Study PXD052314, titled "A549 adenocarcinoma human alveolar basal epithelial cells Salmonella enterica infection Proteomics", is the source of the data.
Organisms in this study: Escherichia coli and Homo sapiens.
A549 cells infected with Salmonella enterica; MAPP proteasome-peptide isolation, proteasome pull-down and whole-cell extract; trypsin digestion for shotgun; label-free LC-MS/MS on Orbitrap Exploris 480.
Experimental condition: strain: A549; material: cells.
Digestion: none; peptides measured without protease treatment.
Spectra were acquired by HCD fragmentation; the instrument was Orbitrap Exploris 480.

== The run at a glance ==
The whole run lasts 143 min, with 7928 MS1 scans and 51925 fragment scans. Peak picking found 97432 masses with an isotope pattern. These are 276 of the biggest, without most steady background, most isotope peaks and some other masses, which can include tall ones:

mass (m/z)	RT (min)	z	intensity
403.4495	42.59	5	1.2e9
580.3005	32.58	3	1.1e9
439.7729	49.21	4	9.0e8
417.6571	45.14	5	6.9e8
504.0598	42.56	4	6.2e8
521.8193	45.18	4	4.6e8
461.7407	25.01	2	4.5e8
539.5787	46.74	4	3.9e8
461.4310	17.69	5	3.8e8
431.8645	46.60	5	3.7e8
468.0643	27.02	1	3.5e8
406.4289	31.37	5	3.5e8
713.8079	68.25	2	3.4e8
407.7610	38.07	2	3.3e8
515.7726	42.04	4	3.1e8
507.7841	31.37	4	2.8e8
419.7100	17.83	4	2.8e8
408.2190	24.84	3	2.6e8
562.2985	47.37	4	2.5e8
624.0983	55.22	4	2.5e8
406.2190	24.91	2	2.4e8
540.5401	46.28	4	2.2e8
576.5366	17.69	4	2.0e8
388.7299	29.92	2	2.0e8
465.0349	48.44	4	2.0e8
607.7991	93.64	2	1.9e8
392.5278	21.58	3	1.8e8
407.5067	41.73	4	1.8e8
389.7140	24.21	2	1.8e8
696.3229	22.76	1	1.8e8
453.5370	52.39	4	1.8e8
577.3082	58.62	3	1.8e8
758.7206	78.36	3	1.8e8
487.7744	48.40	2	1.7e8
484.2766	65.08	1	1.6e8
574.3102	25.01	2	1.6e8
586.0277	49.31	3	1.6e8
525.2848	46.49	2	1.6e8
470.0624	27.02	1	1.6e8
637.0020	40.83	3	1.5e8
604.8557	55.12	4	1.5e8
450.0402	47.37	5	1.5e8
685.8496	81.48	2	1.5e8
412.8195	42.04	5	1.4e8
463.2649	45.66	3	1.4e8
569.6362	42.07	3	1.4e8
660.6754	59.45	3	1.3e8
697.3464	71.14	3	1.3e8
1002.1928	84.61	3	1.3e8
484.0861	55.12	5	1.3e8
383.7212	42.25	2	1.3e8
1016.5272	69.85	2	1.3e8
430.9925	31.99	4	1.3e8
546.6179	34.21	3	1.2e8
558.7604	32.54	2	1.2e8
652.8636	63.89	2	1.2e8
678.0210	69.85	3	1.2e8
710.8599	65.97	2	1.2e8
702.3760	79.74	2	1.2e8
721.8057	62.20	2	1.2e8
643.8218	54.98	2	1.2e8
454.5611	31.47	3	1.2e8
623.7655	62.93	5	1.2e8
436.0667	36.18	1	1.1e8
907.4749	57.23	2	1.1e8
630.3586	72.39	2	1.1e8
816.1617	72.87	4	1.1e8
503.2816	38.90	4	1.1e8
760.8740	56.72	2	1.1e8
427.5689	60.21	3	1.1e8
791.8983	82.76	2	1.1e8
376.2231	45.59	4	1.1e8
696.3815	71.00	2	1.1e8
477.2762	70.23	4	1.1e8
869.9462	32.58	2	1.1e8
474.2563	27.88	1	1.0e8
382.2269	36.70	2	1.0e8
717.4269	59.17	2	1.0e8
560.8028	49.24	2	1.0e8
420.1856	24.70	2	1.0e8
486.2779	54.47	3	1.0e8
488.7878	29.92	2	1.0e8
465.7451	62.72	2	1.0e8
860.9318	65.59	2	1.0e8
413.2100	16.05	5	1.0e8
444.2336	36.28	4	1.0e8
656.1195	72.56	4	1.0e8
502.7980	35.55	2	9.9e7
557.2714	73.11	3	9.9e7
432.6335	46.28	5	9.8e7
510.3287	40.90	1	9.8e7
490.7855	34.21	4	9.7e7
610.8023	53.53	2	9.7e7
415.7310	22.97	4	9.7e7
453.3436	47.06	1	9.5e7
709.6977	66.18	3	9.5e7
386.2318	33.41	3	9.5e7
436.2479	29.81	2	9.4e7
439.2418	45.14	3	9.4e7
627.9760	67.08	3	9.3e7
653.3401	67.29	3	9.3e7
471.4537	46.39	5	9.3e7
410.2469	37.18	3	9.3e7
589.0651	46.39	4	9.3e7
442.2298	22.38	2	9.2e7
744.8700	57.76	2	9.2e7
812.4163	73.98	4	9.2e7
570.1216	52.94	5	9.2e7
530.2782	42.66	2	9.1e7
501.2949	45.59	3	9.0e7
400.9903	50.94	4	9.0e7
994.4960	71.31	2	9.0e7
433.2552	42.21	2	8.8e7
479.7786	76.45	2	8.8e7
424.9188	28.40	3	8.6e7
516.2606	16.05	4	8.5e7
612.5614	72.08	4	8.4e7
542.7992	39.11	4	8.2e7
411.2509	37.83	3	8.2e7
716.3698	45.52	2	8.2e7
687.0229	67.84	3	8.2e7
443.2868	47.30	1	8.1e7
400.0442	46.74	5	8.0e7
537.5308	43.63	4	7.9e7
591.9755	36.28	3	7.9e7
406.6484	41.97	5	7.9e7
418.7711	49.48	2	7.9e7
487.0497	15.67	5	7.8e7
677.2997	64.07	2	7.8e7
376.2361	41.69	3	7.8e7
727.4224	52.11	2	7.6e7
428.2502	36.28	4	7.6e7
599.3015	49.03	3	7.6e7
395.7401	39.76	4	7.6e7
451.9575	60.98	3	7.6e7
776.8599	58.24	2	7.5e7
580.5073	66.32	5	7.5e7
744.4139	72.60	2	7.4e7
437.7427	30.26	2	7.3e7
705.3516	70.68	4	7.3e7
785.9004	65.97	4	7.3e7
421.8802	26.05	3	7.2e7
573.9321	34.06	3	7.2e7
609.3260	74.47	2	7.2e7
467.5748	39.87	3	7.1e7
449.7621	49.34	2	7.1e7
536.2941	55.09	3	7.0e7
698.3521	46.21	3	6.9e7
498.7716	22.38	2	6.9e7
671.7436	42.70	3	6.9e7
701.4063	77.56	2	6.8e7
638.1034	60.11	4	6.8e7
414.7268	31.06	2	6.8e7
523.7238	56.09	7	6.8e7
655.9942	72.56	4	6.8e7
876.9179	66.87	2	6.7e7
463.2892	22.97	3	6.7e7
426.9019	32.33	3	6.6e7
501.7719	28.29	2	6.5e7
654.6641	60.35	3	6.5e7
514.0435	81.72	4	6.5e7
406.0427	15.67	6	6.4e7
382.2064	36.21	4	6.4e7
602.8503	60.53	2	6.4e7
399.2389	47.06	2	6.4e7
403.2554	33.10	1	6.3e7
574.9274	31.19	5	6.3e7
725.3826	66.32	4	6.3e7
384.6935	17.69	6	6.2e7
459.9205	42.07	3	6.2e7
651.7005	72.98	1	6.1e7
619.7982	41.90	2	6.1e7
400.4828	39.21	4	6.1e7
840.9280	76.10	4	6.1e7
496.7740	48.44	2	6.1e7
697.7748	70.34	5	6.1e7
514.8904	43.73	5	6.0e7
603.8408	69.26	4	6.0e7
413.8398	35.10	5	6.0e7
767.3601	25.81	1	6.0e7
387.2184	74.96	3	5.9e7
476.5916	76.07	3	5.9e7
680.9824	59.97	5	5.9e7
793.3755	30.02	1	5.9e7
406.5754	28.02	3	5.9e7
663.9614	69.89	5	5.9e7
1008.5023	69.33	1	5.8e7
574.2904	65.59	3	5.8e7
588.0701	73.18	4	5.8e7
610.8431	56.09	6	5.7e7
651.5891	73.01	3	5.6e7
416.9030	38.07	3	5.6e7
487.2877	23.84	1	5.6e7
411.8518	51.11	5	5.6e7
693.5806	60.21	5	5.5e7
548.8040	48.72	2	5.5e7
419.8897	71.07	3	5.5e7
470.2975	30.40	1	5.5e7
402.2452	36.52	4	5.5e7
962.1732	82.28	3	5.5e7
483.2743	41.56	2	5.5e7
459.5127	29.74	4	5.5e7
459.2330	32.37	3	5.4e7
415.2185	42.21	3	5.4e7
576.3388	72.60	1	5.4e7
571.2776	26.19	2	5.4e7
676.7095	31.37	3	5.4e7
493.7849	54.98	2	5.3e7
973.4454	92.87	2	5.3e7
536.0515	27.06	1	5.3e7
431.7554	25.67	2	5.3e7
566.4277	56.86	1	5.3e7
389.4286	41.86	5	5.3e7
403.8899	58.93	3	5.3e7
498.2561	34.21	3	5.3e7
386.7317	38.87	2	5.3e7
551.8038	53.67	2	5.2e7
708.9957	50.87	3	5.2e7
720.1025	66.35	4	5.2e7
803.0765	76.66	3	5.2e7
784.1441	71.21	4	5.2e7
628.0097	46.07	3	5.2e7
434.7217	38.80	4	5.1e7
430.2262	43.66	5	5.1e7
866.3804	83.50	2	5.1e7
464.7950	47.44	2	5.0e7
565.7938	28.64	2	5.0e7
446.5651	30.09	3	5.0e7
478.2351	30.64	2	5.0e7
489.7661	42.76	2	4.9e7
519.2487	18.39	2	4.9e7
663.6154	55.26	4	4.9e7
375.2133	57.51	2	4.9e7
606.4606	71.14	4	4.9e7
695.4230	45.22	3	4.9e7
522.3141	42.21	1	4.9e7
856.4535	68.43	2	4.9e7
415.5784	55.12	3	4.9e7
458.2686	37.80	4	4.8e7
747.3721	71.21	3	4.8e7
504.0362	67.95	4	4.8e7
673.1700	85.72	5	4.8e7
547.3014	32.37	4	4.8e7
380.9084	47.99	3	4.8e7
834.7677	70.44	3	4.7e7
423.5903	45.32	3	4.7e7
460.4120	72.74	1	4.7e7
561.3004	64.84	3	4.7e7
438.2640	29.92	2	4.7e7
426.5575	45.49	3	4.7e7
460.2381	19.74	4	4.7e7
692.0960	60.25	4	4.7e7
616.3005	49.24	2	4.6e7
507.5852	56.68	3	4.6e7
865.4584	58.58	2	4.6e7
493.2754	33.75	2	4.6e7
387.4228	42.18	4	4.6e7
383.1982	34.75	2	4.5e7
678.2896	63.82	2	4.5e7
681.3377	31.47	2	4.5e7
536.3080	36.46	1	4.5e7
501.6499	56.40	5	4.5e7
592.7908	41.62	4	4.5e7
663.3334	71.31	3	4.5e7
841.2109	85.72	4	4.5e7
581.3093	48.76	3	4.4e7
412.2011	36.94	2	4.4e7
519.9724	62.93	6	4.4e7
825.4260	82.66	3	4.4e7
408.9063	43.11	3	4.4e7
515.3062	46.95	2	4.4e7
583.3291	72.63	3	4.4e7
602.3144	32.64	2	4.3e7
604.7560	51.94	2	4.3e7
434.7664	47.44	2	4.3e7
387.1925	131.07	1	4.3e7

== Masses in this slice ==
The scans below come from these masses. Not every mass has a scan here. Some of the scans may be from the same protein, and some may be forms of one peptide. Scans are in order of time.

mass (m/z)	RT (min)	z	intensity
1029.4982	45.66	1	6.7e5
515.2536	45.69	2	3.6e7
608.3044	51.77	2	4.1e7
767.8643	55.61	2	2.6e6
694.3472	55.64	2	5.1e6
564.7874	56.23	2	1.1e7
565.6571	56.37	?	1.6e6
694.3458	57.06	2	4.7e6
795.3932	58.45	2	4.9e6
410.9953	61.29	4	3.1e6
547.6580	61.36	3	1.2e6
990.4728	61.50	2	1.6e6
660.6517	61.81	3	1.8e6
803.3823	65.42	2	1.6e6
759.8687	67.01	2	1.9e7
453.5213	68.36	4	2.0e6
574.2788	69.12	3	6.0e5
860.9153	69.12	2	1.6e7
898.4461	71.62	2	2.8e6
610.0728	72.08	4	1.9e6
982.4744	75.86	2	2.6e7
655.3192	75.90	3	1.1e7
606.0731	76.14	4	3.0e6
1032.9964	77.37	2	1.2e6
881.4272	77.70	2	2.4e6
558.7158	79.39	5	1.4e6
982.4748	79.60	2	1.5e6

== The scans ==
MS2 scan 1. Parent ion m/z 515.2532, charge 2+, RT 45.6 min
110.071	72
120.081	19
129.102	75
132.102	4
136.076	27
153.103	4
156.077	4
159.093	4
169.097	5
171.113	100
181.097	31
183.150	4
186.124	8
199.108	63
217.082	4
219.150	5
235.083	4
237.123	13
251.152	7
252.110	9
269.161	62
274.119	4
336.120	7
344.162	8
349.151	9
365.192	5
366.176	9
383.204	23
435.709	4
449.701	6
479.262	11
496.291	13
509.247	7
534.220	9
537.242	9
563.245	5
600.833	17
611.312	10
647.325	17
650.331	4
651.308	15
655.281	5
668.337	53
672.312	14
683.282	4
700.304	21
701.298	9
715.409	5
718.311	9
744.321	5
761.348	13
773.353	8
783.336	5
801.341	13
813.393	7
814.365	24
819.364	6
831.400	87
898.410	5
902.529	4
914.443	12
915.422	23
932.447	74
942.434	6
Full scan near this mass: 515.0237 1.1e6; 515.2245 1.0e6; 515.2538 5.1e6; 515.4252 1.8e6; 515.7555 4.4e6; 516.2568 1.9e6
Proposed peptide: PTYGDLNHL, secure, 99%
Fragment assignments:
110.071	Imm-H
132.102	y1
136.076	Imm-Y
171.113	a2
181.097	b2-H2O
199.108	b2
251.152	y2-H2O
252.110	internal-NH
269.161	y2
336.120	internal-YGD
344.162	b3-H2O
365.192	y3-H2O
366.176	y3-NH3
383.204	y3
479.262	y4-NH3
496.291	y4
534.220	b5
611.312	y5
650.331	y6-H2O
651.308	y6-NH3
668.337	y6
744.321	b7-NH3
761.348	b7
813.393	y7-H2O
831.400	y7
898.410	b8
914.443	y8-H2O
915.422	y8-NH3
932.447	y8

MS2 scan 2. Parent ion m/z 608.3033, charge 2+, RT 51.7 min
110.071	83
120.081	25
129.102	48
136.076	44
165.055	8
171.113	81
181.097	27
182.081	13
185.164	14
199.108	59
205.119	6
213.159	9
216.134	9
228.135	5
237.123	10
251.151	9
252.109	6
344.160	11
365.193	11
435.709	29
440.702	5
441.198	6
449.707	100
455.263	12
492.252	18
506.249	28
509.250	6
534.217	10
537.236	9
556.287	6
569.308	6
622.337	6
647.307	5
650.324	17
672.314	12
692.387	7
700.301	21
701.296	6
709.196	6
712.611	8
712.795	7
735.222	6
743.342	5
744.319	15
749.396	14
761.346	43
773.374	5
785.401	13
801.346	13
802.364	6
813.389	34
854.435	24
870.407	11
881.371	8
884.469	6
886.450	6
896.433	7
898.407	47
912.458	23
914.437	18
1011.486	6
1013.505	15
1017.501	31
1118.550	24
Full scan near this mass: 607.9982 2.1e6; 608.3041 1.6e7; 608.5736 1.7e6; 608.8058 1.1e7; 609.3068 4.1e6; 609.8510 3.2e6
Compared with scan 1, the neutral mass is about 186.10 Da heavier. Shared peaks include that scan's b2, b5, b7 and b8. Shifted by that mass: scan 1's y2 to 455.263 (y4 here), y3 to 569.308 (y5 here), y6 to 854.435 (y8 here), y7 to 1017.501 (y9 here), y8 to 1118.550 (y10 here).
Proposed peptide: PTYGDLNHLVS, secure, 99%
Fragment assignments:
110.071	Imm-H
136.076	Imm-Y
171.113	a2
181.097	b2-H2O
185.164	internal-LV-CO
199.108	b2
205.119	y2
213.159	internal-LV
228.135	internal-LN
251.151	internal-HL
252.109	internal-NH
344.160	b3-H2O
365.193	internal-LNH
440.702	b8-H2O 2+
441.198	b8-NH3 2+
449.707	b8 2+
455.263	y4
506.249	b9 2+
509.250	y9 2+
534.217	b5
569.308	y5
647.307	b6
743.342	b7-H2O
744.319	b7-NH3
761.346	b7
854.435	y8
870.407	a8
881.371	b8-NH3
898.407	b8
1011.486	b9
1017.501	y9
1118.550	y10

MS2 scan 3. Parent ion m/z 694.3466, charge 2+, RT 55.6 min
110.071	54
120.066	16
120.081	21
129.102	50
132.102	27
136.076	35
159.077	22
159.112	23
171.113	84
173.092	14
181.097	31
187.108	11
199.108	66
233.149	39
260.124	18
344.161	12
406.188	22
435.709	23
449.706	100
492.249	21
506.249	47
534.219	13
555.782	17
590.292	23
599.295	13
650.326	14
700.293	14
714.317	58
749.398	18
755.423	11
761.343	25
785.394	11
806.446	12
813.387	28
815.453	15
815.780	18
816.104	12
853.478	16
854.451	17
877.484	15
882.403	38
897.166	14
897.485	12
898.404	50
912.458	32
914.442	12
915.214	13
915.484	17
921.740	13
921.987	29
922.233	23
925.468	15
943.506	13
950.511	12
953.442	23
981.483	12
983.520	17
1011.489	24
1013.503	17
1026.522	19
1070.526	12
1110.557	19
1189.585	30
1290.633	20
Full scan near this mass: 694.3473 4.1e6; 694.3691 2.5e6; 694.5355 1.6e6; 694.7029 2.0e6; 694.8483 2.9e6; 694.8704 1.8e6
Against scan 2, the neutral mass is about 172.09 Da heavier. Recurring here: that scan's b2, b5, b7, b8, b8 2+, b9 and b9 2+. Shifted by that mass: scan 2's y8 to 1026.522 (y10 here), y9 to 1189.585 (y11 here), y10 to 1290.633 (y12 here).
Proposed peptide: PTYGDLNHLVSAT, secure, 99%
Fragment assignments:
110.071	Imm-H
120.066	y1
136.076	Imm-Y
159.077	internal-SA
159.112	internal-VS-CO
171.113	a2
173.092	y2-H2O
181.097	b2-H2O
187.108	internal-VS
199.108	b2
260.124	y3-H2O
344.161	b3-H2O
449.706	b8 2+
506.249	b9 2+
534.219	b5
555.782	b10 2+
590.292	b11-H2O 2+
599.295	b11 2+
761.343	b7
898.404	b8
1011.489	b9
1026.522	y10
1110.557	b10
1189.585	y11
1290.633	y12

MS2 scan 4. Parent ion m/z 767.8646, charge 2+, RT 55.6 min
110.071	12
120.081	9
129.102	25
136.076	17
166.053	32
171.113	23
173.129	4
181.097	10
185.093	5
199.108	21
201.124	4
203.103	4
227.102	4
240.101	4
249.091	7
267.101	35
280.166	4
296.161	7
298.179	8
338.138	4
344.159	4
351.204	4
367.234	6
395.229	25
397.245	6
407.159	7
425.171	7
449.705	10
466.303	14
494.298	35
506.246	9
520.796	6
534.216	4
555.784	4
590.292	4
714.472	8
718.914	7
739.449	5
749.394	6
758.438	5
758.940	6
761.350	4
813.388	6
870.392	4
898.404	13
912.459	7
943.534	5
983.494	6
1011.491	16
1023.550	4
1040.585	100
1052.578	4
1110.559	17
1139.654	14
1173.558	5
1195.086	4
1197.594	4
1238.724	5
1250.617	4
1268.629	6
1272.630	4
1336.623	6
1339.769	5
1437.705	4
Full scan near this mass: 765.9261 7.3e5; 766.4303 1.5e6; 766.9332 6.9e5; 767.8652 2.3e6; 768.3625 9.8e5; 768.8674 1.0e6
Against scan 3, the neutral mass is about 147.04 Da heavier. Shared peaks include that scan's b5, b7, b8, b8 2+, b9, b9 2+, b10 and b10 2+. Moved by the same mass: scan 3's y1 to 267.101 (y2 here), y10 to 1173.558 (y11 here), y11 to 1336.623 (y12 here).
Proposed peptide: PTYGDLNHLVSATM(ox), secure, 99%
Fragment assignments:
110.071	Imm-H
136.076	Imm-Y
166.053	y1
171.113	a2
181.097	b2-H2O
199.108	b2
203.103	y2-CH4SO
249.091	y2-H2O
267.101	y2
338.138	y3
344.159	b3-H2O
407.159	y4-H2O
425.171	y4
449.705	b8 2+
506.246	b9 2+
534.216	b5
555.784	b10 2+
590.292	b11-H2O 2+
761.350	b7
898.404	b8
983.494	y9-H2O
1011.491	b9
1110.559	b10
1173.558	y11
1197.594	b11
1250.617	b12-H2O
1268.629	b12
1272.630	y12-CH4SO
1336.623	y12

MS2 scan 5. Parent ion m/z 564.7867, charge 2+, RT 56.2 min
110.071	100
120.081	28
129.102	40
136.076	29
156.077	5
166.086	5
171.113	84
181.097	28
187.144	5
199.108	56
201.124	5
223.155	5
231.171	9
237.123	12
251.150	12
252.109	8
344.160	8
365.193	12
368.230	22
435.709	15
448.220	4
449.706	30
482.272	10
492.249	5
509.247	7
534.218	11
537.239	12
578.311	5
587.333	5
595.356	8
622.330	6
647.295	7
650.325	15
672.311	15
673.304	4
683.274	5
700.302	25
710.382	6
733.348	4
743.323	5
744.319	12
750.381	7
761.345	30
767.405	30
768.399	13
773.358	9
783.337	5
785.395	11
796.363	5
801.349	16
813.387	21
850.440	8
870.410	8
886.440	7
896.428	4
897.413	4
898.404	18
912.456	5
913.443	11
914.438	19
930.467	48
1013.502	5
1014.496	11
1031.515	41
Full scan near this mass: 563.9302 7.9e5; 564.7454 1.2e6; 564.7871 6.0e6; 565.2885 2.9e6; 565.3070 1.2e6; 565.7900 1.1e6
Compared with scan 2, the neutral mass is about 87.03 Da lighter. Shared peaks include scan 2's b2, b5, b7, b8 and b8 2+. Shifted by that mass: that scan's y4 to 368.230 (y3 here), y5 to 482.272 (y4 here), y8 to 767.405 (y7 here), y9 to 930.467 (y8 here), y10 to 1031.515 (y9 here).
Proposed peptide: PTYGDLNHLV, secure, 99%
Fragment assignments:
110.071	Imm-H
136.076	Imm-Y
171.113	a2
181.097	b2-H2O
199.108	b2
223.155	internal-HL-CO
231.171	y2
251.150	internal-HL
252.109	internal-NH
344.160	b3-H2O
365.193	internal-LNH
368.230	y3
449.706	b8 2+
482.272	y4
534.218	b5
595.356	y5
710.382	y6
733.348	a7
744.319	b7-NH3
750.381	y7-NH3
761.345	b7
767.405	y7
870.410	a8
898.404	b8
912.456	y8-H2O
913.443	y8-NH3
930.467	y8
1013.502	y9-H2O
1014.496	y9-NH3
1031.515	y9

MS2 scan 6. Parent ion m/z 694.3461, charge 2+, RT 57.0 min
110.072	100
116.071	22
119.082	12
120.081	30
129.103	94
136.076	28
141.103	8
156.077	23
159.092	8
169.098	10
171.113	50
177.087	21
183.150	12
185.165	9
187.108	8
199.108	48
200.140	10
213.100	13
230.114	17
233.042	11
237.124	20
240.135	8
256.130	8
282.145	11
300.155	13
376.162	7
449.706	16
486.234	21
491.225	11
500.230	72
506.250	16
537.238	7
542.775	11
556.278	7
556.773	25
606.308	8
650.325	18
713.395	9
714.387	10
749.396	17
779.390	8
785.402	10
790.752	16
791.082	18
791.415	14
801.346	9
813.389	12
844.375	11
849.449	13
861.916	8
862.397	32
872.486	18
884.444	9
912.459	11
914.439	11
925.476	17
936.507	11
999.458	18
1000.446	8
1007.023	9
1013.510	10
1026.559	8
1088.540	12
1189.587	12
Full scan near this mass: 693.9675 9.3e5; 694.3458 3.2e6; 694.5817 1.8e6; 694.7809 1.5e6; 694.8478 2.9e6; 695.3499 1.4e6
Proposed peptide: TPTYGDLNHLVSA, secure, 99%
Fragment assignments:
110.072	Imm-H
136.076	Imm-Y
169.098	internal-VS-H2O
171.113	a2
177.087	y2
187.108	internal-VS
199.108	b2
282.145	b3-H2O
300.155	b3
491.225	b9-H2O 2+
500.230	b9 2+
556.773	b10 2+
606.308	b11 2+
862.397	b8
925.476	y9
999.458	b9
1088.540	y10
1189.587	y11

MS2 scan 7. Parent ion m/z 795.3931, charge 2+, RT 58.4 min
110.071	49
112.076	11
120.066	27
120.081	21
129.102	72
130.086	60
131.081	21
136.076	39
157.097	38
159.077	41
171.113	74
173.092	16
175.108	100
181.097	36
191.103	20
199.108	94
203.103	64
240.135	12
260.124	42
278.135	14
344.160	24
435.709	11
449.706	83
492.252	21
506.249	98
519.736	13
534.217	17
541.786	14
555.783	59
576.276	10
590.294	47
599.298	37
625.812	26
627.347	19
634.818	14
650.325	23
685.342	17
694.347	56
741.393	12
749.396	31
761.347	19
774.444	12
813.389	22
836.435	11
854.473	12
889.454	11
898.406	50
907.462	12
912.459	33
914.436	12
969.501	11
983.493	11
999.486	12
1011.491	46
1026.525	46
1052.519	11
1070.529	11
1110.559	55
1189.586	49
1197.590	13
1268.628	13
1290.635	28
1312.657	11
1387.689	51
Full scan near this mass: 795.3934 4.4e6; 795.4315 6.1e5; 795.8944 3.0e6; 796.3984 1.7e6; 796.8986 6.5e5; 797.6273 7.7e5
Against scan 3, this peptide measures about 202.09 Da heavier. Shared peaks include that scan's y1, y10, y11 and y12. Shifted by that mass: scan 3's b10 to 1312.657 (b12 here).
Proposed peptide: TTPTYGDLNHLVSAT, secure, 99%
Fragment assignments:
110.071	Imm-H
120.066	y1
136.076	Imm-Y
173.092	y2-H2O
175.108	a2
191.103	y2
203.103	b2
260.124	y3-H2O
278.135	y3
534.217	internal-PTYGD
627.347	y6
685.342	y13-H2O 2+
694.347	y13 2+
741.393	y7
854.473	y8
969.501	y9
1026.525	y10
1189.586	y11
1290.635	y12
1312.657	b12
1387.689	y13

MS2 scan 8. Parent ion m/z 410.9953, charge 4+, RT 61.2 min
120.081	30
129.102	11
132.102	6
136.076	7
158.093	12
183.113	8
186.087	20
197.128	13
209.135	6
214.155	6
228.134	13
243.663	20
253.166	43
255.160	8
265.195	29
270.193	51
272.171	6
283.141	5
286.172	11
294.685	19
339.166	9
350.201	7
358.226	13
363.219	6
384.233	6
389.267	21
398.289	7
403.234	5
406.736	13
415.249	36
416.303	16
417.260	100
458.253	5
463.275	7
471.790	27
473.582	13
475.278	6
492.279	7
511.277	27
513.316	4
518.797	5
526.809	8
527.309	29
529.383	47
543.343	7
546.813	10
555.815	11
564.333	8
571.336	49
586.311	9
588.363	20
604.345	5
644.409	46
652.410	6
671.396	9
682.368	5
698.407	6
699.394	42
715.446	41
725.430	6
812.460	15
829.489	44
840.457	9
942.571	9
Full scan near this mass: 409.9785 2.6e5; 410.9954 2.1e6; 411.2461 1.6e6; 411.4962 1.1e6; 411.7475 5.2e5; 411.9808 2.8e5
Proposed peptide: LRFPGQLNADLRKL, secure, 99%
Fragment assignments:
120.081	Imm-F
132.102	y1
158.093	internal-GQ-CO
186.087	internal-GQ
209.135	b3 2+
228.134	internal-LN
253.166	b2-NH3
265.195	y4 2+
270.193	b2
283.141	internal-PGQ
286.172	b5 2+
350.201	b6 2+
358.226	y6 2+
389.267	a3
398.289	y3-H2O
415.249	y7 2+
416.303	y3
417.260	b3
458.253	internal-RFPG
463.275	y8-NH3 2+
471.790	y8 2+
513.316	internal-DLRK
527.309	y9-NH3 2+
529.383	y4
543.343	a5
555.815	y10-NH3 2+
564.333	y10 2+
571.336	b5
604.345	y11-NH3 2+
644.409	y5
671.396	a6
682.368	b6-NH3
699.394	b6
715.446	y6
812.460	y7-NH3
829.489	y7
942.571	y8

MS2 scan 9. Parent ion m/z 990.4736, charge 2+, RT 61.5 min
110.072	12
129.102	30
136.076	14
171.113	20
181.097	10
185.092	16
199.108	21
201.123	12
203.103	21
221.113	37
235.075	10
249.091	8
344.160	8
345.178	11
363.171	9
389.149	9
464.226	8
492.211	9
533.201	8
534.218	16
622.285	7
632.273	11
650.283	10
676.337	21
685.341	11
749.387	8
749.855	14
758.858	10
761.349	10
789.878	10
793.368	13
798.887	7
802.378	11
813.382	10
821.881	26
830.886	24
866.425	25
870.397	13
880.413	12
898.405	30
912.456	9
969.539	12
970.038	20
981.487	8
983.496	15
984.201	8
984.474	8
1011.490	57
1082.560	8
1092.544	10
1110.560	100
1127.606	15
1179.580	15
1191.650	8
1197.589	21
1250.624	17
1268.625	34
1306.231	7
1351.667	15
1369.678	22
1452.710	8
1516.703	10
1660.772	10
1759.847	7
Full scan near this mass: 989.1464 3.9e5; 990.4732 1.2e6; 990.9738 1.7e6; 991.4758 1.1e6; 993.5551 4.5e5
Relative to scan 4, this peptide measures about 445.22 Da heavier. Recurring here: scan 4's b2, b5, b7, b8, b9, b10, b11 and b12. Shifted by that mass: that scan's y4 to 870.397 (y9 here).
Proposed peptide: PTYGDLNHLVSATM(ox)SGVTT, secure, 99%
Fragment assignments:
110.072	Imm-H
136.076	Imm-Y
171.113	a2
181.097	b2-H2O
199.108	b2
201.123	internal-VT
203.103	y2-H2O
221.113	y2
235.075	internal-M(ox)S
249.091	internal-TM(ox)
344.160	b3-H2O
345.178	internal-SGVT
534.218	b5
676.337	b13-H2O 2+
685.341	b13 2+
749.855	b14-H2O 2+
758.858	b14 2+
761.349	b7
793.368	b15-H2O 2+
802.378	b15 2+
821.881	b16-H2O 2+
830.886	b16 2+
870.397	y9
880.413	b17 2+
898.405	b8
983.496	a9
1011.490	b9
1082.560	a10
1092.544	b10-H2O
1110.560	b10
1179.580	b11-H2O
1197.589	b11
1250.624	b12-H2O
1268.625	b12
1351.667	b13-H2O
1369.678	b13
1452.710	b14-CH4SO
1516.703	b14
1660.772	b16
1759.847	b17

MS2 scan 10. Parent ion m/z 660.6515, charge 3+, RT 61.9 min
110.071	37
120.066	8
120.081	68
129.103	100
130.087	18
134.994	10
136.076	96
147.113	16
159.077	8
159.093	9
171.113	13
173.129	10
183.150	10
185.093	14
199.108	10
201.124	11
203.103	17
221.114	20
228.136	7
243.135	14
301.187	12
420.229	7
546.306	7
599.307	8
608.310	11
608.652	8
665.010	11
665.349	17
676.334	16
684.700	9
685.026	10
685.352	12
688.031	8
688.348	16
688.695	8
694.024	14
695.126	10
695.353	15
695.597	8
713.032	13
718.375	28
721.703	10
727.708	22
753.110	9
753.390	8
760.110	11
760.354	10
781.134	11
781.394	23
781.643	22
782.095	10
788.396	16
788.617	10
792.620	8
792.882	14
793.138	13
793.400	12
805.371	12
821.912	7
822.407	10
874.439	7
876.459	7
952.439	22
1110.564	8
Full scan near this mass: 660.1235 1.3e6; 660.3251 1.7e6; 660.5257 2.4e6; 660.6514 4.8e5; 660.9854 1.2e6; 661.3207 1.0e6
The same neutral mass as scan 9, in a different charge state and at about the same time. The peaks in common include scan 9's b2, b10, b13 2+ and y2.
Proposed peptide: PTYGDLNHLVSATM(ox)SGVTT, probable, 90%
Fragment assignments:
110.071	Imm-H
120.066	y1
136.076	Imm-Y
171.113	a2
199.108	b2
203.103	y2-H2O
221.114	y2
599.307	b11 2+
676.334	b13-H2O 2+
685.352	b13 2+
781.394	y15 2+
1110.564	b10

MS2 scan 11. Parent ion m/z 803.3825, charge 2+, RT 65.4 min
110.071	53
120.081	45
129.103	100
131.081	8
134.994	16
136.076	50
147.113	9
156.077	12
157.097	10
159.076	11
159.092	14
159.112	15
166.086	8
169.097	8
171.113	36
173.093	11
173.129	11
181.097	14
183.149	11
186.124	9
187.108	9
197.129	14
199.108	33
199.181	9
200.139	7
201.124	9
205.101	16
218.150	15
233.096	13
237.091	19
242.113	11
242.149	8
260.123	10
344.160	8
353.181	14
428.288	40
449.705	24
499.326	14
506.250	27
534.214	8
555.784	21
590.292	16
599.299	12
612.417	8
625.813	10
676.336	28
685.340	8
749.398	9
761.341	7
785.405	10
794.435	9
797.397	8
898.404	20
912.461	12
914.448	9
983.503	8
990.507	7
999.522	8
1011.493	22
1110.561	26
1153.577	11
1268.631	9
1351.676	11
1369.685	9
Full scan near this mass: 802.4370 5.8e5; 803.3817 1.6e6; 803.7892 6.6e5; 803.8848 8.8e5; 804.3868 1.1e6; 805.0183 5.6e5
Against scan 3, the neutral mass is about 218.07 Da heavier. Shared peaks include scan 3's b7, b8, b8 2+, b9, b9 2+, b10, b10 2+ and b11 2+.
Proposed peptide: PTYGDLNHLVSATMS, secure, 99%
Fragment assignments:
110.071	Imm-H
131.081	internal-SA-CO
136.076	Imm-Y
159.076	internal-SA
159.112	internal-VS-CO
169.097	internal-VS-H2O
171.113	a2
173.093	internal-AT
181.097	b2-H2O
187.108	internal-VS
199.108	b2
205.101	internal-TM-CO
233.096	internal-TM
237.091	y2
242.113	internal-SAT-H2O
260.123	internal-SAT
344.160	b3-H2O
449.705	b8 2+
506.250	b9 2+
534.214	b5
555.784	b10 2+
590.292	b11-H2O 2+
599.299	b11 2+
625.813	b12-H2O 2+
676.336	b13-H2O 2+
685.340	b13 2+
761.341	b7
898.404	b8
983.503	a9
1011.493	b9
1110.561	b10
1268.631	b12
1351.676	b13-H2O
1369.685	b13

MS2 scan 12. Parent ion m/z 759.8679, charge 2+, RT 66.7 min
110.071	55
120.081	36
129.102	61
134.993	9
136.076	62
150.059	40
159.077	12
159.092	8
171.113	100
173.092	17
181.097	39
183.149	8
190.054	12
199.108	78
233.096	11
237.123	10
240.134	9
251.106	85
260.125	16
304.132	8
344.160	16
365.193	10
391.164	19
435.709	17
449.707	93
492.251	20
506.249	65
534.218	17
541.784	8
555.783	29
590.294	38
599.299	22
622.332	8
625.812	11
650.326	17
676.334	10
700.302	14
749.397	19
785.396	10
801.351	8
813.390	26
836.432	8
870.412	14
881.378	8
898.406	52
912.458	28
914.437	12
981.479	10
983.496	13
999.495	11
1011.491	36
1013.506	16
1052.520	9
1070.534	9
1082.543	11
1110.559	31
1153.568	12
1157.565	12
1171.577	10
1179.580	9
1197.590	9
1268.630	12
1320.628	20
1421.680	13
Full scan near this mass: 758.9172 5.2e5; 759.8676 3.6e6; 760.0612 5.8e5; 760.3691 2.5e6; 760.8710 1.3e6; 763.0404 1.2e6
Compared with scan 4, this peptide measures about 15.99 Da lighter. Recurring here: scan 4's b8, b8 2+, b9, b9 2+, b10, b10 2+, b11 and b12. Moved by the same mass: that scan's y1 to 150.059, y2 to 251.106, y11 to 1157.565, y12 to 1320.628.
Proposed peptide: PTYGDLNHLVSATM, secure, 99%
Fragment assignments:
110.071	Imm-H
136.076	Imm-Y
150.059	y1
159.077	internal-SA
171.113	a2
173.092	internal-AT
181.097	b2-H2O
199.108	b2
233.096	y2-H2O
251.106	y2
260.125	internal-SAT
304.132	y3-H2O
344.160	b3-H2O
365.193	internal-LNH
391.164	y4-H2O
449.707	b8 2+
506.249	b9 2+
534.218	b5
555.783	b10 2+
590.294	b11-H2O 2+
599.299	b11 2+
625.812	b12-H2O 2+
676.334	b13-H2O 2+
870.412	a8
881.378	b8-NH3
898.406	b8
983.496	a9
1011.491	b9
1110.559	b10
1157.565	y11
1179.580	b11-H2O
1197.590	b11
1268.630	b12
1320.628	y12
1421.680	y13

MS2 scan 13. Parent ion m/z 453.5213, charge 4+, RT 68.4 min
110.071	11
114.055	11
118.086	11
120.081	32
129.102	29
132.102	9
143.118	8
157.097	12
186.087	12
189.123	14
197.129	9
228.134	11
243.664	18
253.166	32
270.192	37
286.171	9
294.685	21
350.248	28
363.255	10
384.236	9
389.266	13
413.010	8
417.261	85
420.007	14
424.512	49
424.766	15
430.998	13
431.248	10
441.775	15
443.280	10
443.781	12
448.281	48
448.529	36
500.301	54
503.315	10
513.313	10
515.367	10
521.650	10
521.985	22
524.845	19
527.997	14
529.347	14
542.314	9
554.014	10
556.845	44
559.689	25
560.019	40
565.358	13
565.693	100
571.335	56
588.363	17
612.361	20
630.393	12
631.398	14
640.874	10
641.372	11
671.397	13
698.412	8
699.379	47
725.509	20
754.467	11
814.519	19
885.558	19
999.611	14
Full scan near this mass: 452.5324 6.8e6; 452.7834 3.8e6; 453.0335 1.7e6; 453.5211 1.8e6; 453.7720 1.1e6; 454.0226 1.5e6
Relative to scan 8, the neutral mass is about 170.10 Da heavier. Shared peaks include that scan's b2, b3, b5 and b5 2+. Moved by the same mass, divided by the ion's charge: that scan's y4 2+ to 350.248 (y6 2+ here), y5 to 814.519 (y7 here), y6 to 885.558 (y8 here), y6 2+ to 443.280 (y8 2+ here), y7 2+ to 500.301 (y9 2+ here).
Proposed peptide: LRFPGQLNADLRKLAV, secure, 99%
Fragment assignments:
118.086	y1
120.081	Imm-F
189.123	y2
253.166	b2-NH3
270.192	b2
286.171	b5 2+
350.248	y6 2+
389.266	a3
417.261	b3
443.280	y8 2+
500.301	y9 2+
513.313	internal-DLRK
556.845	y10 2+
571.335	b5
612.361	y11-NH3 2+
640.874	y12-NH3 2+
641.372	y12-NH3 2+ 13C
814.519	y7
885.558	y8

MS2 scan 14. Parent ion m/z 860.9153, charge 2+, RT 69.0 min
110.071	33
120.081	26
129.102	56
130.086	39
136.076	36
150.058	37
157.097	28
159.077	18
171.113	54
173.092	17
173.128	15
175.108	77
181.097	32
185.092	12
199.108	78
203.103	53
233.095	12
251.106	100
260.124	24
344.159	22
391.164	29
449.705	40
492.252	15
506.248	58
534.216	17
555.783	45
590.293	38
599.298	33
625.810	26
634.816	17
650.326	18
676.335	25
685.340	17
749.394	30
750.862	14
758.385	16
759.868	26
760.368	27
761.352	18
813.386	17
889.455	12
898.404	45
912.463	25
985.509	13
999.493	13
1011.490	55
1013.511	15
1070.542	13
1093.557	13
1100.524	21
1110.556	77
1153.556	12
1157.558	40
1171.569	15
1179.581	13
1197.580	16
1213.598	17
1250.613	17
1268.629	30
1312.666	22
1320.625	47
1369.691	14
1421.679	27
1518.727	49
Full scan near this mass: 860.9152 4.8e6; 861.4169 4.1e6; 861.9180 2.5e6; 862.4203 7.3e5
Relative to scan 7, the neutral mass is about 131.04 Da heavier. Shared peaks include scan 7's b2 and b12. Shifted by that mass: that scan's y1 to 251.106 (y2 here), y6 to 758.385 (y7 here), y8 to 985.509 (y9 here), y9 to 1100.524 (y10 here), y10 to 1157.558 (y11 here).
Proposed peptide: TTPTYGDLNHLVSATM, secure, 99%
Fragment assignments:
110.071	Imm-H
136.076	Imm-Y
150.058	y1
175.108	a2
185.092	b2-H2O
203.103	b2
233.095	y2-H2O
251.106	y2
260.124	internal-SAT
391.164	y4-H2O
534.216	internal-PTYGD
750.862	y14-H2O 2+
758.385	y7
759.868	y14 2+
760.368	y14 2+ 13C
985.509	y9
1100.524	y10
1157.558	y11
1213.598	b11
1312.666	b12
1320.625	y12
1421.679	y13
1518.727	y14

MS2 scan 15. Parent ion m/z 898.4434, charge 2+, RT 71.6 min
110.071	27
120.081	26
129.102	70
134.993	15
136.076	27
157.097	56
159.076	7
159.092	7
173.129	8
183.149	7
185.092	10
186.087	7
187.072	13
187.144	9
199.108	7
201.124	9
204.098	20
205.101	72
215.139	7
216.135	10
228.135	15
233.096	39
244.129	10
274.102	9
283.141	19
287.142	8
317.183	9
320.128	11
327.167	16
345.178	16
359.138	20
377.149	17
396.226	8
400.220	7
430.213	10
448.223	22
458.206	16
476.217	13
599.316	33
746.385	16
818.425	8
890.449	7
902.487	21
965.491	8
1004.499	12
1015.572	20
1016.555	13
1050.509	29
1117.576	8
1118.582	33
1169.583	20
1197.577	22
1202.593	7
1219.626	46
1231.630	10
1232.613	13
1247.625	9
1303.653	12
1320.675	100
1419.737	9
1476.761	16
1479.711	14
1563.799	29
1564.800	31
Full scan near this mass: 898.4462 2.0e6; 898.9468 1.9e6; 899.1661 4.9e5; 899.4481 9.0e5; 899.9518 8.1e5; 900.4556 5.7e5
Proposed peptide: TMSGVTTCLRFPGQLNA, secure, 99%
Fragment assignments:
120.081	Imm-F
129.102	internal-GV-CO
157.097	internal-GV
173.129	internal-VT-CO
186.087	y2-H2O
187.072	y2-NH3
201.124	internal-VT
204.098	y2
205.101	a2
228.135	internal-LN
233.096	b2
244.129	internal-SGV
283.141	internal-PGQ
317.183	y3
320.128	b3
345.178	internal-SGVT
359.138	b4-H2O
377.149	b4
396.226	internal-PGQL
448.223	a5
458.206	b5-H2O
476.217	b5
599.316	y6
746.385	y7
902.487	y8
1015.572	y9
1050.509	b10
1118.582	y10
1169.583	a11
1197.577	b11
1202.593	y11-NH3
1219.626	y11
1303.653	y12-NH3
1320.675	y12
1419.737	y13
1476.761	y14
1479.711	b14
1563.799	y15
1564.800	y15 13C

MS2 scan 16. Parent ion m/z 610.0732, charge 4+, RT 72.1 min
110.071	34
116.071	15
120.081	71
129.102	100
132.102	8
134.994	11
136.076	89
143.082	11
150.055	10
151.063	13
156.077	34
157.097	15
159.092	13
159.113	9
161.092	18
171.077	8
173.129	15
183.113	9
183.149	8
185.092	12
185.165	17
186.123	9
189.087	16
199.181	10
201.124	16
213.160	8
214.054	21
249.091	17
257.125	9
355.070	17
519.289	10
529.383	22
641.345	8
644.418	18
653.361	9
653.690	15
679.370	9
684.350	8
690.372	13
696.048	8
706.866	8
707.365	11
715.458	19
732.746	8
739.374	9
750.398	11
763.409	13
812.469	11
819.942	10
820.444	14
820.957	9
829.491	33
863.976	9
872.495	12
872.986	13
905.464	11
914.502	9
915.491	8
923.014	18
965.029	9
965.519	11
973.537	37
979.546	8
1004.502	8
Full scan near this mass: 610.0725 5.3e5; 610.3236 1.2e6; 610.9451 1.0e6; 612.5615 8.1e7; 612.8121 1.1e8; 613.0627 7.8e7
Against scan 8, this peptide measures about 796.31 Da heavier. The peaks in common include that scan's y1, y4, y5 and y7.
Proposed peptide: TM(ox)SGVTTCLRFPGQLNADLRKL, probable, 90%
Fragment assignments:
120.081	Imm-F
132.102	y1
185.092	b2-CH4SO
249.091	b2
529.383	y4
644.418	y5
812.469	y7-NH3
829.491	y7
863.976	y15-NH3 2+
872.495	y15 2+
914.502	y16-NH3 2+
923.014	y16 2+
965.029	y17-NH3 2+
973.537	y17 2+

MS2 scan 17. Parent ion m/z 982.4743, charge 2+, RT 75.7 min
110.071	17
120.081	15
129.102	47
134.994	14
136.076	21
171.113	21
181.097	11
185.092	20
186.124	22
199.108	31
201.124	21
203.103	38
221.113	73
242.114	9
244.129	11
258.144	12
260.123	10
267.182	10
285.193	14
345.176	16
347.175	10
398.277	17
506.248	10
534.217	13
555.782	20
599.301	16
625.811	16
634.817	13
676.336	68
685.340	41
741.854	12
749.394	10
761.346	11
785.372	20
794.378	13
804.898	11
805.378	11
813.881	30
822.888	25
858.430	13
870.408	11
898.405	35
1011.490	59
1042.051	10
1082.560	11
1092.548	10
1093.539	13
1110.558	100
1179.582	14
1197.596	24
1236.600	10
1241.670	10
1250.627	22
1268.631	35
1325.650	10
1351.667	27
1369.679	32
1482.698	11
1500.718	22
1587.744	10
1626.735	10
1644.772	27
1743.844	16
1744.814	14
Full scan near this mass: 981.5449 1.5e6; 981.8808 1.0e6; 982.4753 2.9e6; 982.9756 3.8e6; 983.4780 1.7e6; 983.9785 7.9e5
Against scan 9, this peptide measures about 16.00 Da lighter. The peaks in common include scan 9's b8, b9, b10, b11, b12, b13, b13 2+ and y2. Shifted by that mass, divided by the ion's charge: scan 9's b14 to 1500.718, b15 2+ to 794.378, b16 to 1644.772, b16 2+ to 822.888, b17 to 1743.844.
Proposed peptide: PTYGDLNHLVSATMSGVTT, secure, 99%
Fragment assignments:
110.071	Imm-H
136.076	Imm-Y
171.113	a2
181.097	b2-H2O
199.108	b2
201.124	internal-VT
203.103	y2-H2O
221.113	y2
242.114	internal-SAT-H2O
244.129	internal-SGV
258.144	internal-VSA
260.123	internal-SAT
345.176	internal-SGVT
506.248	b9 2+
534.217	b5
555.782	b10 2+
599.301	b11 2+
625.811	b12-H2O 2+
634.817	b12 2+
676.336	b13-H2O 2+
685.340	b13 2+
741.854	b14-H2O 2+
761.346	b7
785.372	b15-H2O 2+
794.378	b15 2+
813.881	b16-H2O 2+
822.888	b16 2+
870.408	a8
898.405	b8
1011.490	b9
1082.560	a10
1092.548	b10-H2O
1093.539	b10-NH3
1110.558	b10
1179.582	b11-H2O
1197.596	b11
1250.627	b12-H2O
1268.631	b12
1351.667	b13-H2O
1369.679	b13
1482.698	b14-H2O
1500.718	b14
1587.744	b15
1644.772	b16
1743.844	b17

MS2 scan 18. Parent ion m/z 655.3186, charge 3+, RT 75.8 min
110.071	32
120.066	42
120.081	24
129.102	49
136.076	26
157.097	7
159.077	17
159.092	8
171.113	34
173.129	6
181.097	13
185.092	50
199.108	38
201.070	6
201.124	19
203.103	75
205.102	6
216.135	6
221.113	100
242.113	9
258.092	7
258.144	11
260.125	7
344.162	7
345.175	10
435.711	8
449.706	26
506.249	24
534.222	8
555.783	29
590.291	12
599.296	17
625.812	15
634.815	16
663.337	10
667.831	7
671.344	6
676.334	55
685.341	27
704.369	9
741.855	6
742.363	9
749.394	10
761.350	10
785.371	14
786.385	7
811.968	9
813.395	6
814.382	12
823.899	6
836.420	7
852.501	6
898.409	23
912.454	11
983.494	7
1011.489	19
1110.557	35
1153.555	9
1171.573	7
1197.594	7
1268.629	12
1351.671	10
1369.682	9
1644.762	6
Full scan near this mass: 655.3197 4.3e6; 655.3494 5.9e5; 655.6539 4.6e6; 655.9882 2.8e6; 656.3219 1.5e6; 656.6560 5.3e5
The same neutral mass as scan 17, at another charge and at about the same time. The peaks in common include scan 17's b11, b11 2+, b12, b12 2+, b13, b13 2+, b16 and y2.
Proposed peptide: PTYGDLNHLVSATMSGVTT, secure, 99%
Fragment assignments:
110.071	Imm-H
120.066	y1
129.102	internal-GV-CO
136.076	Imm-Y
157.097	internal-GV
159.077	internal-SA
171.113	a2
173.129	internal-VT-CO
181.097	b2-H2O
199.108	b2
201.124	internal-VT
203.103	y2-H2O
221.113	y2
242.113	internal-SAT-H2O
258.144	internal-VSA
260.125	internal-SAT
344.162	b3-H2O
345.175	internal-SGVT
449.706	b8 2+
506.249	b9 2+
534.222	b5
555.783	b10 2+
590.291	b11-H2O 2+
599.296	b11 2+
625.812	b12-H2O 2+
634.815	b12 2+
676.334	b13-H2O 2+
685.341	b13 2+
741.855	b14-H2O 2+
742.363	b14-H2O 2+ 13C
761.350	b7
785.371	b15-H2O 2+
814.382	b16-NH3 2+
898.409	b8
983.494	a9
1011.489	b9
1110.557	b10
1197.594	b11
1268.629	b12
1351.671	b13-H2O
1369.682	b13
1644.762	b16

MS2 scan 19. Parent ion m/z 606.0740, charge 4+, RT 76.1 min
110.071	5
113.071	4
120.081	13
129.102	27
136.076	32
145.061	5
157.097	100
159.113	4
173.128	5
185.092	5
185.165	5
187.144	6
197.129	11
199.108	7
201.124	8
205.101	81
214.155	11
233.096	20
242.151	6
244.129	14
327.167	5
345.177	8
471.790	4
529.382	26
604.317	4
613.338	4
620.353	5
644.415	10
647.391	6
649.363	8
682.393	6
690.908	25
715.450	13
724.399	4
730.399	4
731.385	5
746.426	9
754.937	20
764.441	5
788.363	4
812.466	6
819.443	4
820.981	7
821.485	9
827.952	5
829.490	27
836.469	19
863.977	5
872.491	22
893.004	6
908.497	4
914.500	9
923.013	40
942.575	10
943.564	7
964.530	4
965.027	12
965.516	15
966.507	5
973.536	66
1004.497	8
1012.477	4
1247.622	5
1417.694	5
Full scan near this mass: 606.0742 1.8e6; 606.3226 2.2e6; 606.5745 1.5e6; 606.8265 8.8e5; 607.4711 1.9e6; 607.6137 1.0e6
Against scan 16, the neutral mass is about 16.00 Da lighter. The peaks in common include scan 16's y4, y5, y7, y15 2+, y16 2+ and y17 2+. Moved by the same mass: scan 16's b2 to 233.096.
Proposed peptide: TMSGVTTCLRFPGQLNADLRKL, secure, 98%
Fragment assignments:
120.081	Imm-F
129.102	internal-GV-CO
145.061	internal-SG
157.097	internal-GV
173.128	internal-VT-CO
201.124	internal-VT
205.101	a2
214.155	internal-QL-CO
233.096	b2
242.151	internal-QL
244.129	internal-SGV
345.177	internal-SGVT
471.790	y8 2+
529.382	y4
644.415	y5
649.363	y17 3+
715.450	y6
730.399	y20 3+
764.441	y13 2+
812.466	y7-NH3
820.981	y14 2+
821.485	y14 2+ 13C
829.490	y7
863.977	y15-NH3 2+
872.491	y15 2+
914.500	y16-NH3 2+
923.013	y16 2+
942.575	y8
964.530	y17-H2O 2+
965.027	y17-NH3 2+
973.536	y17 2+

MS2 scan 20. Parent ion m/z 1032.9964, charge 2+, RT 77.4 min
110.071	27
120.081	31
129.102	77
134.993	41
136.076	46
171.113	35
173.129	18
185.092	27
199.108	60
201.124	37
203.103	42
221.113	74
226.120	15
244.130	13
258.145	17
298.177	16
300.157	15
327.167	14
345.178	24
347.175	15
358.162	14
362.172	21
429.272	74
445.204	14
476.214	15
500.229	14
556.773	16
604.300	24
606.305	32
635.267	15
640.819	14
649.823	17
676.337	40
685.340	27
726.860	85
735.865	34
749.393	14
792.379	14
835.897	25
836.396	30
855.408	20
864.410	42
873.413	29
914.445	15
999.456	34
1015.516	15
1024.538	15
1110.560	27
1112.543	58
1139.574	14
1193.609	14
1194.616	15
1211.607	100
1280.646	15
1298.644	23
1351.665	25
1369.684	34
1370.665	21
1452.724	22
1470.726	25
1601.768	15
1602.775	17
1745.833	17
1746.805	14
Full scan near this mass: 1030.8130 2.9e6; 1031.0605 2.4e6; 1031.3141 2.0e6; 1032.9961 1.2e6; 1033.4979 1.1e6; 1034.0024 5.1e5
Compared with scan 17, this peptide measures about 101.04 Da heavier. Shared peaks include scan 17's y2. Moved by the same mass, divided by the ion's charge: scan 17's b2 to 300.157 (b3 here), b5 to 635.267 (b6 here), b8 to 999.456 (b9 here), b9 to 1112.543 (b10 here), b9 2+ to 556.773 (b10 2+ here).
Proposed peptide: TPTYGDLNHLVSATMSGVTT, secure, 99%
Fragment assignments:
110.071	Imm-H
136.076	Imm-Y
171.113	a2
173.129	internal-VT-CO
199.108	b2
201.124	internal-VT
203.103	y2-H2O
221.113	y2
226.120	internal-SGV-H2O
244.130	internal-SGV
258.145	internal-VSA
300.157	b3
345.178	internal-SGVT
362.172	internal-PTY
445.204	b4-H2O
556.773	b10 2+
606.305	b11 2+
635.267	b6
640.819	b12-H2O 2+
649.823	b12 2+
676.337	b13-H2O 2+
685.340	b13 2+
726.860	b14-H2O 2+
735.865	b14 2+
792.379	b15-H2O 2+
835.897	b16-H2O 2+
836.396	b16-H2O 2+ 13C
864.410	b17-H2O 2+
873.413	b17 2+
914.445	b18-NH3 2+
999.456	b9
1112.543	b10
1193.609	b11-H2O
1194.616	b11-H2O 13C
1211.607	b11
1280.646	b12-H2O
1298.644	b12
1351.665	b13-H2O
1369.684	b13
1452.724	b14-H2O
1470.726	b14
1601.768	b15
1602.775	y16
1745.833	b17

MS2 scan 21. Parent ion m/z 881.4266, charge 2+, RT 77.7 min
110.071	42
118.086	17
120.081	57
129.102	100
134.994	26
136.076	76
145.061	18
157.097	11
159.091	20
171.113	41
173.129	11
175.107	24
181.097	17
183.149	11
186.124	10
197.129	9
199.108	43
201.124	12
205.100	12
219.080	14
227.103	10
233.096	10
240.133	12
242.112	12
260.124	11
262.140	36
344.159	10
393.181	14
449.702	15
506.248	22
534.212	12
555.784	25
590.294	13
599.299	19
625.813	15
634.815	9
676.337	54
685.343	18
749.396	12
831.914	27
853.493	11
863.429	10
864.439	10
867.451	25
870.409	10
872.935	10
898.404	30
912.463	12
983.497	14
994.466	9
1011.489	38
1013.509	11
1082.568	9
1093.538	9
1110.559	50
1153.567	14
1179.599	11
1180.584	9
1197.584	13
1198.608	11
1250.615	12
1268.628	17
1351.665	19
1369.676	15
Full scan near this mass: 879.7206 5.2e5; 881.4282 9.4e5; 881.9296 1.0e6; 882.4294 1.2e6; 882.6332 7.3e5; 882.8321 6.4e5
Against scan 11, the neutral mass is about 156.09 Da heavier. Shared peaks include scan 11's b9, b9 2+, b10, b10 2+, b11 2+, b12, b13 and b13 2+. Moved by the same mass: that scan's y2 to 393.181 (y4 here).
Proposed peptide: PTYGDLNHLVSATMSGV, secure, 99%
Fragment assignments:
110.071	Imm-H
118.086	y1
136.076	Imm-Y
145.061	internal-SG
157.097	y2-H2O
171.113	a2
175.107	y2
181.097	b2-H2O
199.108	b2
205.100	internal-TM-CO
219.080	internal-MS
233.096	internal-TM
242.112	internal-SAT-H2O
260.124	internal-SAT
262.140	y3
344.159	b3-H2O
393.181	y4
449.702	b8 2+
506.248	b9 2+
555.784	b10 2+
590.294	b11-H2O 2+
599.299	b11 2+
625.813	b12-H2O 2+
634.815	b12 2+
676.337	b13-H2O 2+
685.343	b13 2+
870.409	a8
898.404	b8
983.497	y10-H2O
994.466	b9-NH3
1011.489	b9
1082.568	a10
1093.538	b10-NH3
1110.559	b10
1197.584	b11
1250.615	b12-H2O
1268.628	b12
1351.665	b13-H2O
1369.676	b13

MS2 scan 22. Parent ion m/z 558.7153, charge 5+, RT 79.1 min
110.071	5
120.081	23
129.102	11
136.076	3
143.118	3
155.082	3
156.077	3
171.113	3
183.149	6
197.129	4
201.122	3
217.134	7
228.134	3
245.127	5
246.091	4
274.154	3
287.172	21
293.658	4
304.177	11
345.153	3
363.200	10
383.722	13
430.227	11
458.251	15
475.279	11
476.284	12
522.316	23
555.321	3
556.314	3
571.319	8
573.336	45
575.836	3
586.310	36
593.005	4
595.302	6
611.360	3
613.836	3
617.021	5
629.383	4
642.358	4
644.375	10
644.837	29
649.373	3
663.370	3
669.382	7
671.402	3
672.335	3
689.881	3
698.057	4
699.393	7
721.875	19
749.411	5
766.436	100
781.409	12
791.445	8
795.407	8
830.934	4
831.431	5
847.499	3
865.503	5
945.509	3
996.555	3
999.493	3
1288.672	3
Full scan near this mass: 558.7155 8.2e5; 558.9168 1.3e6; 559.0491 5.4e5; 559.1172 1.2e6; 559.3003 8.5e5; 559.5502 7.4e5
Proposed peptide: RFPGQLNADLRKLAVNMVPFPRLH, secure, 99%
Fragment assignments:
110.071	Imm-H
120.081	Imm-F
143.118	internal-AV-CO
155.082	internal-PG
156.077	y1
171.113	internal-AV
197.129	internal-VP
217.134	internal-FP-CO
228.134	internal-LN
245.127	internal-FP
246.091	internal-NM
293.658	b5 2+
304.177	b2
383.722	y6 2+
458.251	b4
522.316	y4
586.310	b5
642.358	b17 3+
669.382	y5
671.402	a6
689.881	b12-H2O 2+
699.393	b6
749.411	y6-NH3
766.436	y6
865.503	y7
996.555	y8
999.493	b9

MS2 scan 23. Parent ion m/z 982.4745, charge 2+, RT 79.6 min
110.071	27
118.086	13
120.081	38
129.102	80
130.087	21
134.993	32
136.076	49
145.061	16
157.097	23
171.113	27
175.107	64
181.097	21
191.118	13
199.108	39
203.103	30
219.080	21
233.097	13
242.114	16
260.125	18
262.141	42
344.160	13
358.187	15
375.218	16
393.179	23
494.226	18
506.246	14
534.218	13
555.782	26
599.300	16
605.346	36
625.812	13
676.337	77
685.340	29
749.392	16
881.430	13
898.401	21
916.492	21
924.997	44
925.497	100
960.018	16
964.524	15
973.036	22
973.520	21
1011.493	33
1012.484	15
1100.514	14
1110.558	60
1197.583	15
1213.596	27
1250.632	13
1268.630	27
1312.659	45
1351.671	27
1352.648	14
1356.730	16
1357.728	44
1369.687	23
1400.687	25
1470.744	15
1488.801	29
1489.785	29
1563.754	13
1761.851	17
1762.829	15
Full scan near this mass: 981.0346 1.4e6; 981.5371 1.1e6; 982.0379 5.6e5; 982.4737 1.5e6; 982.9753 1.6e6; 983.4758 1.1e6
Same precursor as scan 17, but 4 min later. The peaks in common include that scan's b9 2+, b10, b10 2+, b11, b11 2+, b12, b13 and b13 2+.
Proposed peptide: PTYGDLNHLVSATMSGVTT, probable, 90%
Fragment assignments:
110.071	Imm-H
136.076	Imm-Y
171.113	a2
181.097	b2-H2O
199.108	b2
203.103	y2-H2O
242.114	internal-SAT-H2O
260.125	internal-SAT
344.160	b3-H2O
506.246	b9 2+
534.218	b5
555.782	b10 2+
599.300	b11 2+
625.812	b12-H2O 2+
676.337	b13-H2O 2+
685.340	b13 2+
898.401	b8
1011.493	b9
1110.558	b10
1197.583	b11
1250.632	b12-H2O
1268.630	b12
1351.671	b13-H2O
1352.648	b13-NH3
1369.687	b13

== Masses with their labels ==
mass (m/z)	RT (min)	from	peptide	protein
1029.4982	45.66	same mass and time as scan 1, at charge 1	PTYGDLNHL	TUBB (or a close relative)
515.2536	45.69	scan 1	PTYGDLNHL	TUBB (or a close relative)
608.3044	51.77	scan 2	PTYGDLNHLVS	TUBB (or a close relative)
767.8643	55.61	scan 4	PTYGDLNHLVSATM(ox)	TUBB (or a close relative)
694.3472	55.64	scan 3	PTYGDLNHLVSAT	TUBB (or a close relative)
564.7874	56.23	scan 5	PTYGDLNHLV	TUBB (or a close relative)
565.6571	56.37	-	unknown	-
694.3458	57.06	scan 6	TPTYGDLNHLVSA	TUBB (or a close relative)
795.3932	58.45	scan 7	TTPTYGDLNHLVSAT	TUBB (or a close relative)
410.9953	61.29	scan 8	LRFPGQLNADLRKL	TUBB (or a close relative)
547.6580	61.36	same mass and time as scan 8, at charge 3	LRFPGQLNADLRKL	TUBB (or a close relative)
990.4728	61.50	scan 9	PTYGDLNHLVSATM(ox)SGVTT	TUBB (or a close relative)
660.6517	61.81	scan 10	PTYGDLNHLVSATM(ox)SGVTT	TUBB (or a close relative)
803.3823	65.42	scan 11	PTYGDLNHLVSATMS	TUBB (or a close relative)
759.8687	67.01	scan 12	PTYGDLNHLVSATM	TUBB (or a close relative)
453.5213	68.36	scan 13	LRFPGQLNADLRKLAV	TUBB (or a close relative)
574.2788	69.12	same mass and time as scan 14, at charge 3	TTPTYGDLNHLVSATM	TUBB (or a close relative)
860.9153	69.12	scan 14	TTPTYGDLNHLVSATM	TUBB (or a close relative)
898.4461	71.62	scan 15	TMSGVTTCLRFPGQLNA	TUBB (or a close relative)
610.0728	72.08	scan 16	TM(ox)SGVTTCLRFPGQLNADLRKL	TUBB (or a close relative)
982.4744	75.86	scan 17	PTYGDLNHLVSATMSGVTT	TUBB (or a close relative)
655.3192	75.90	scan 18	PTYGDLNHLVSATMSGVTT	TUBB (or a close relative)
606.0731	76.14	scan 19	TMSGVTTCLRFPGQLNADLRKL	TUBB (or a close relative)
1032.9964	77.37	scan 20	TPTYGDLNHLVSATMSGVTT	TUBB (or a close relative)
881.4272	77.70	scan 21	PTYGDLNHLVSATMSGV	TUBB (or a close relative)
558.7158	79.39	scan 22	RFPGQLNADLRKLAVNMVPFPRLH	TUBB (or a close relative)
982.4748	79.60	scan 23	PTYGDLNHLVSATMSGVTT	TUBB (or a close relative)

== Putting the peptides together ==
- Scans 1, 2, 3, 4, 5, 6, 7, 8, 9, 10, 11, 12, 13, 14, 15, 16, 17, 18, 19, 20, 21, 22 and 23: 17 peptides of Tubulin beta chain (TUBB, P07437). These scans cover residues 218-264 of its 444 residues. Each could also come from a close relative.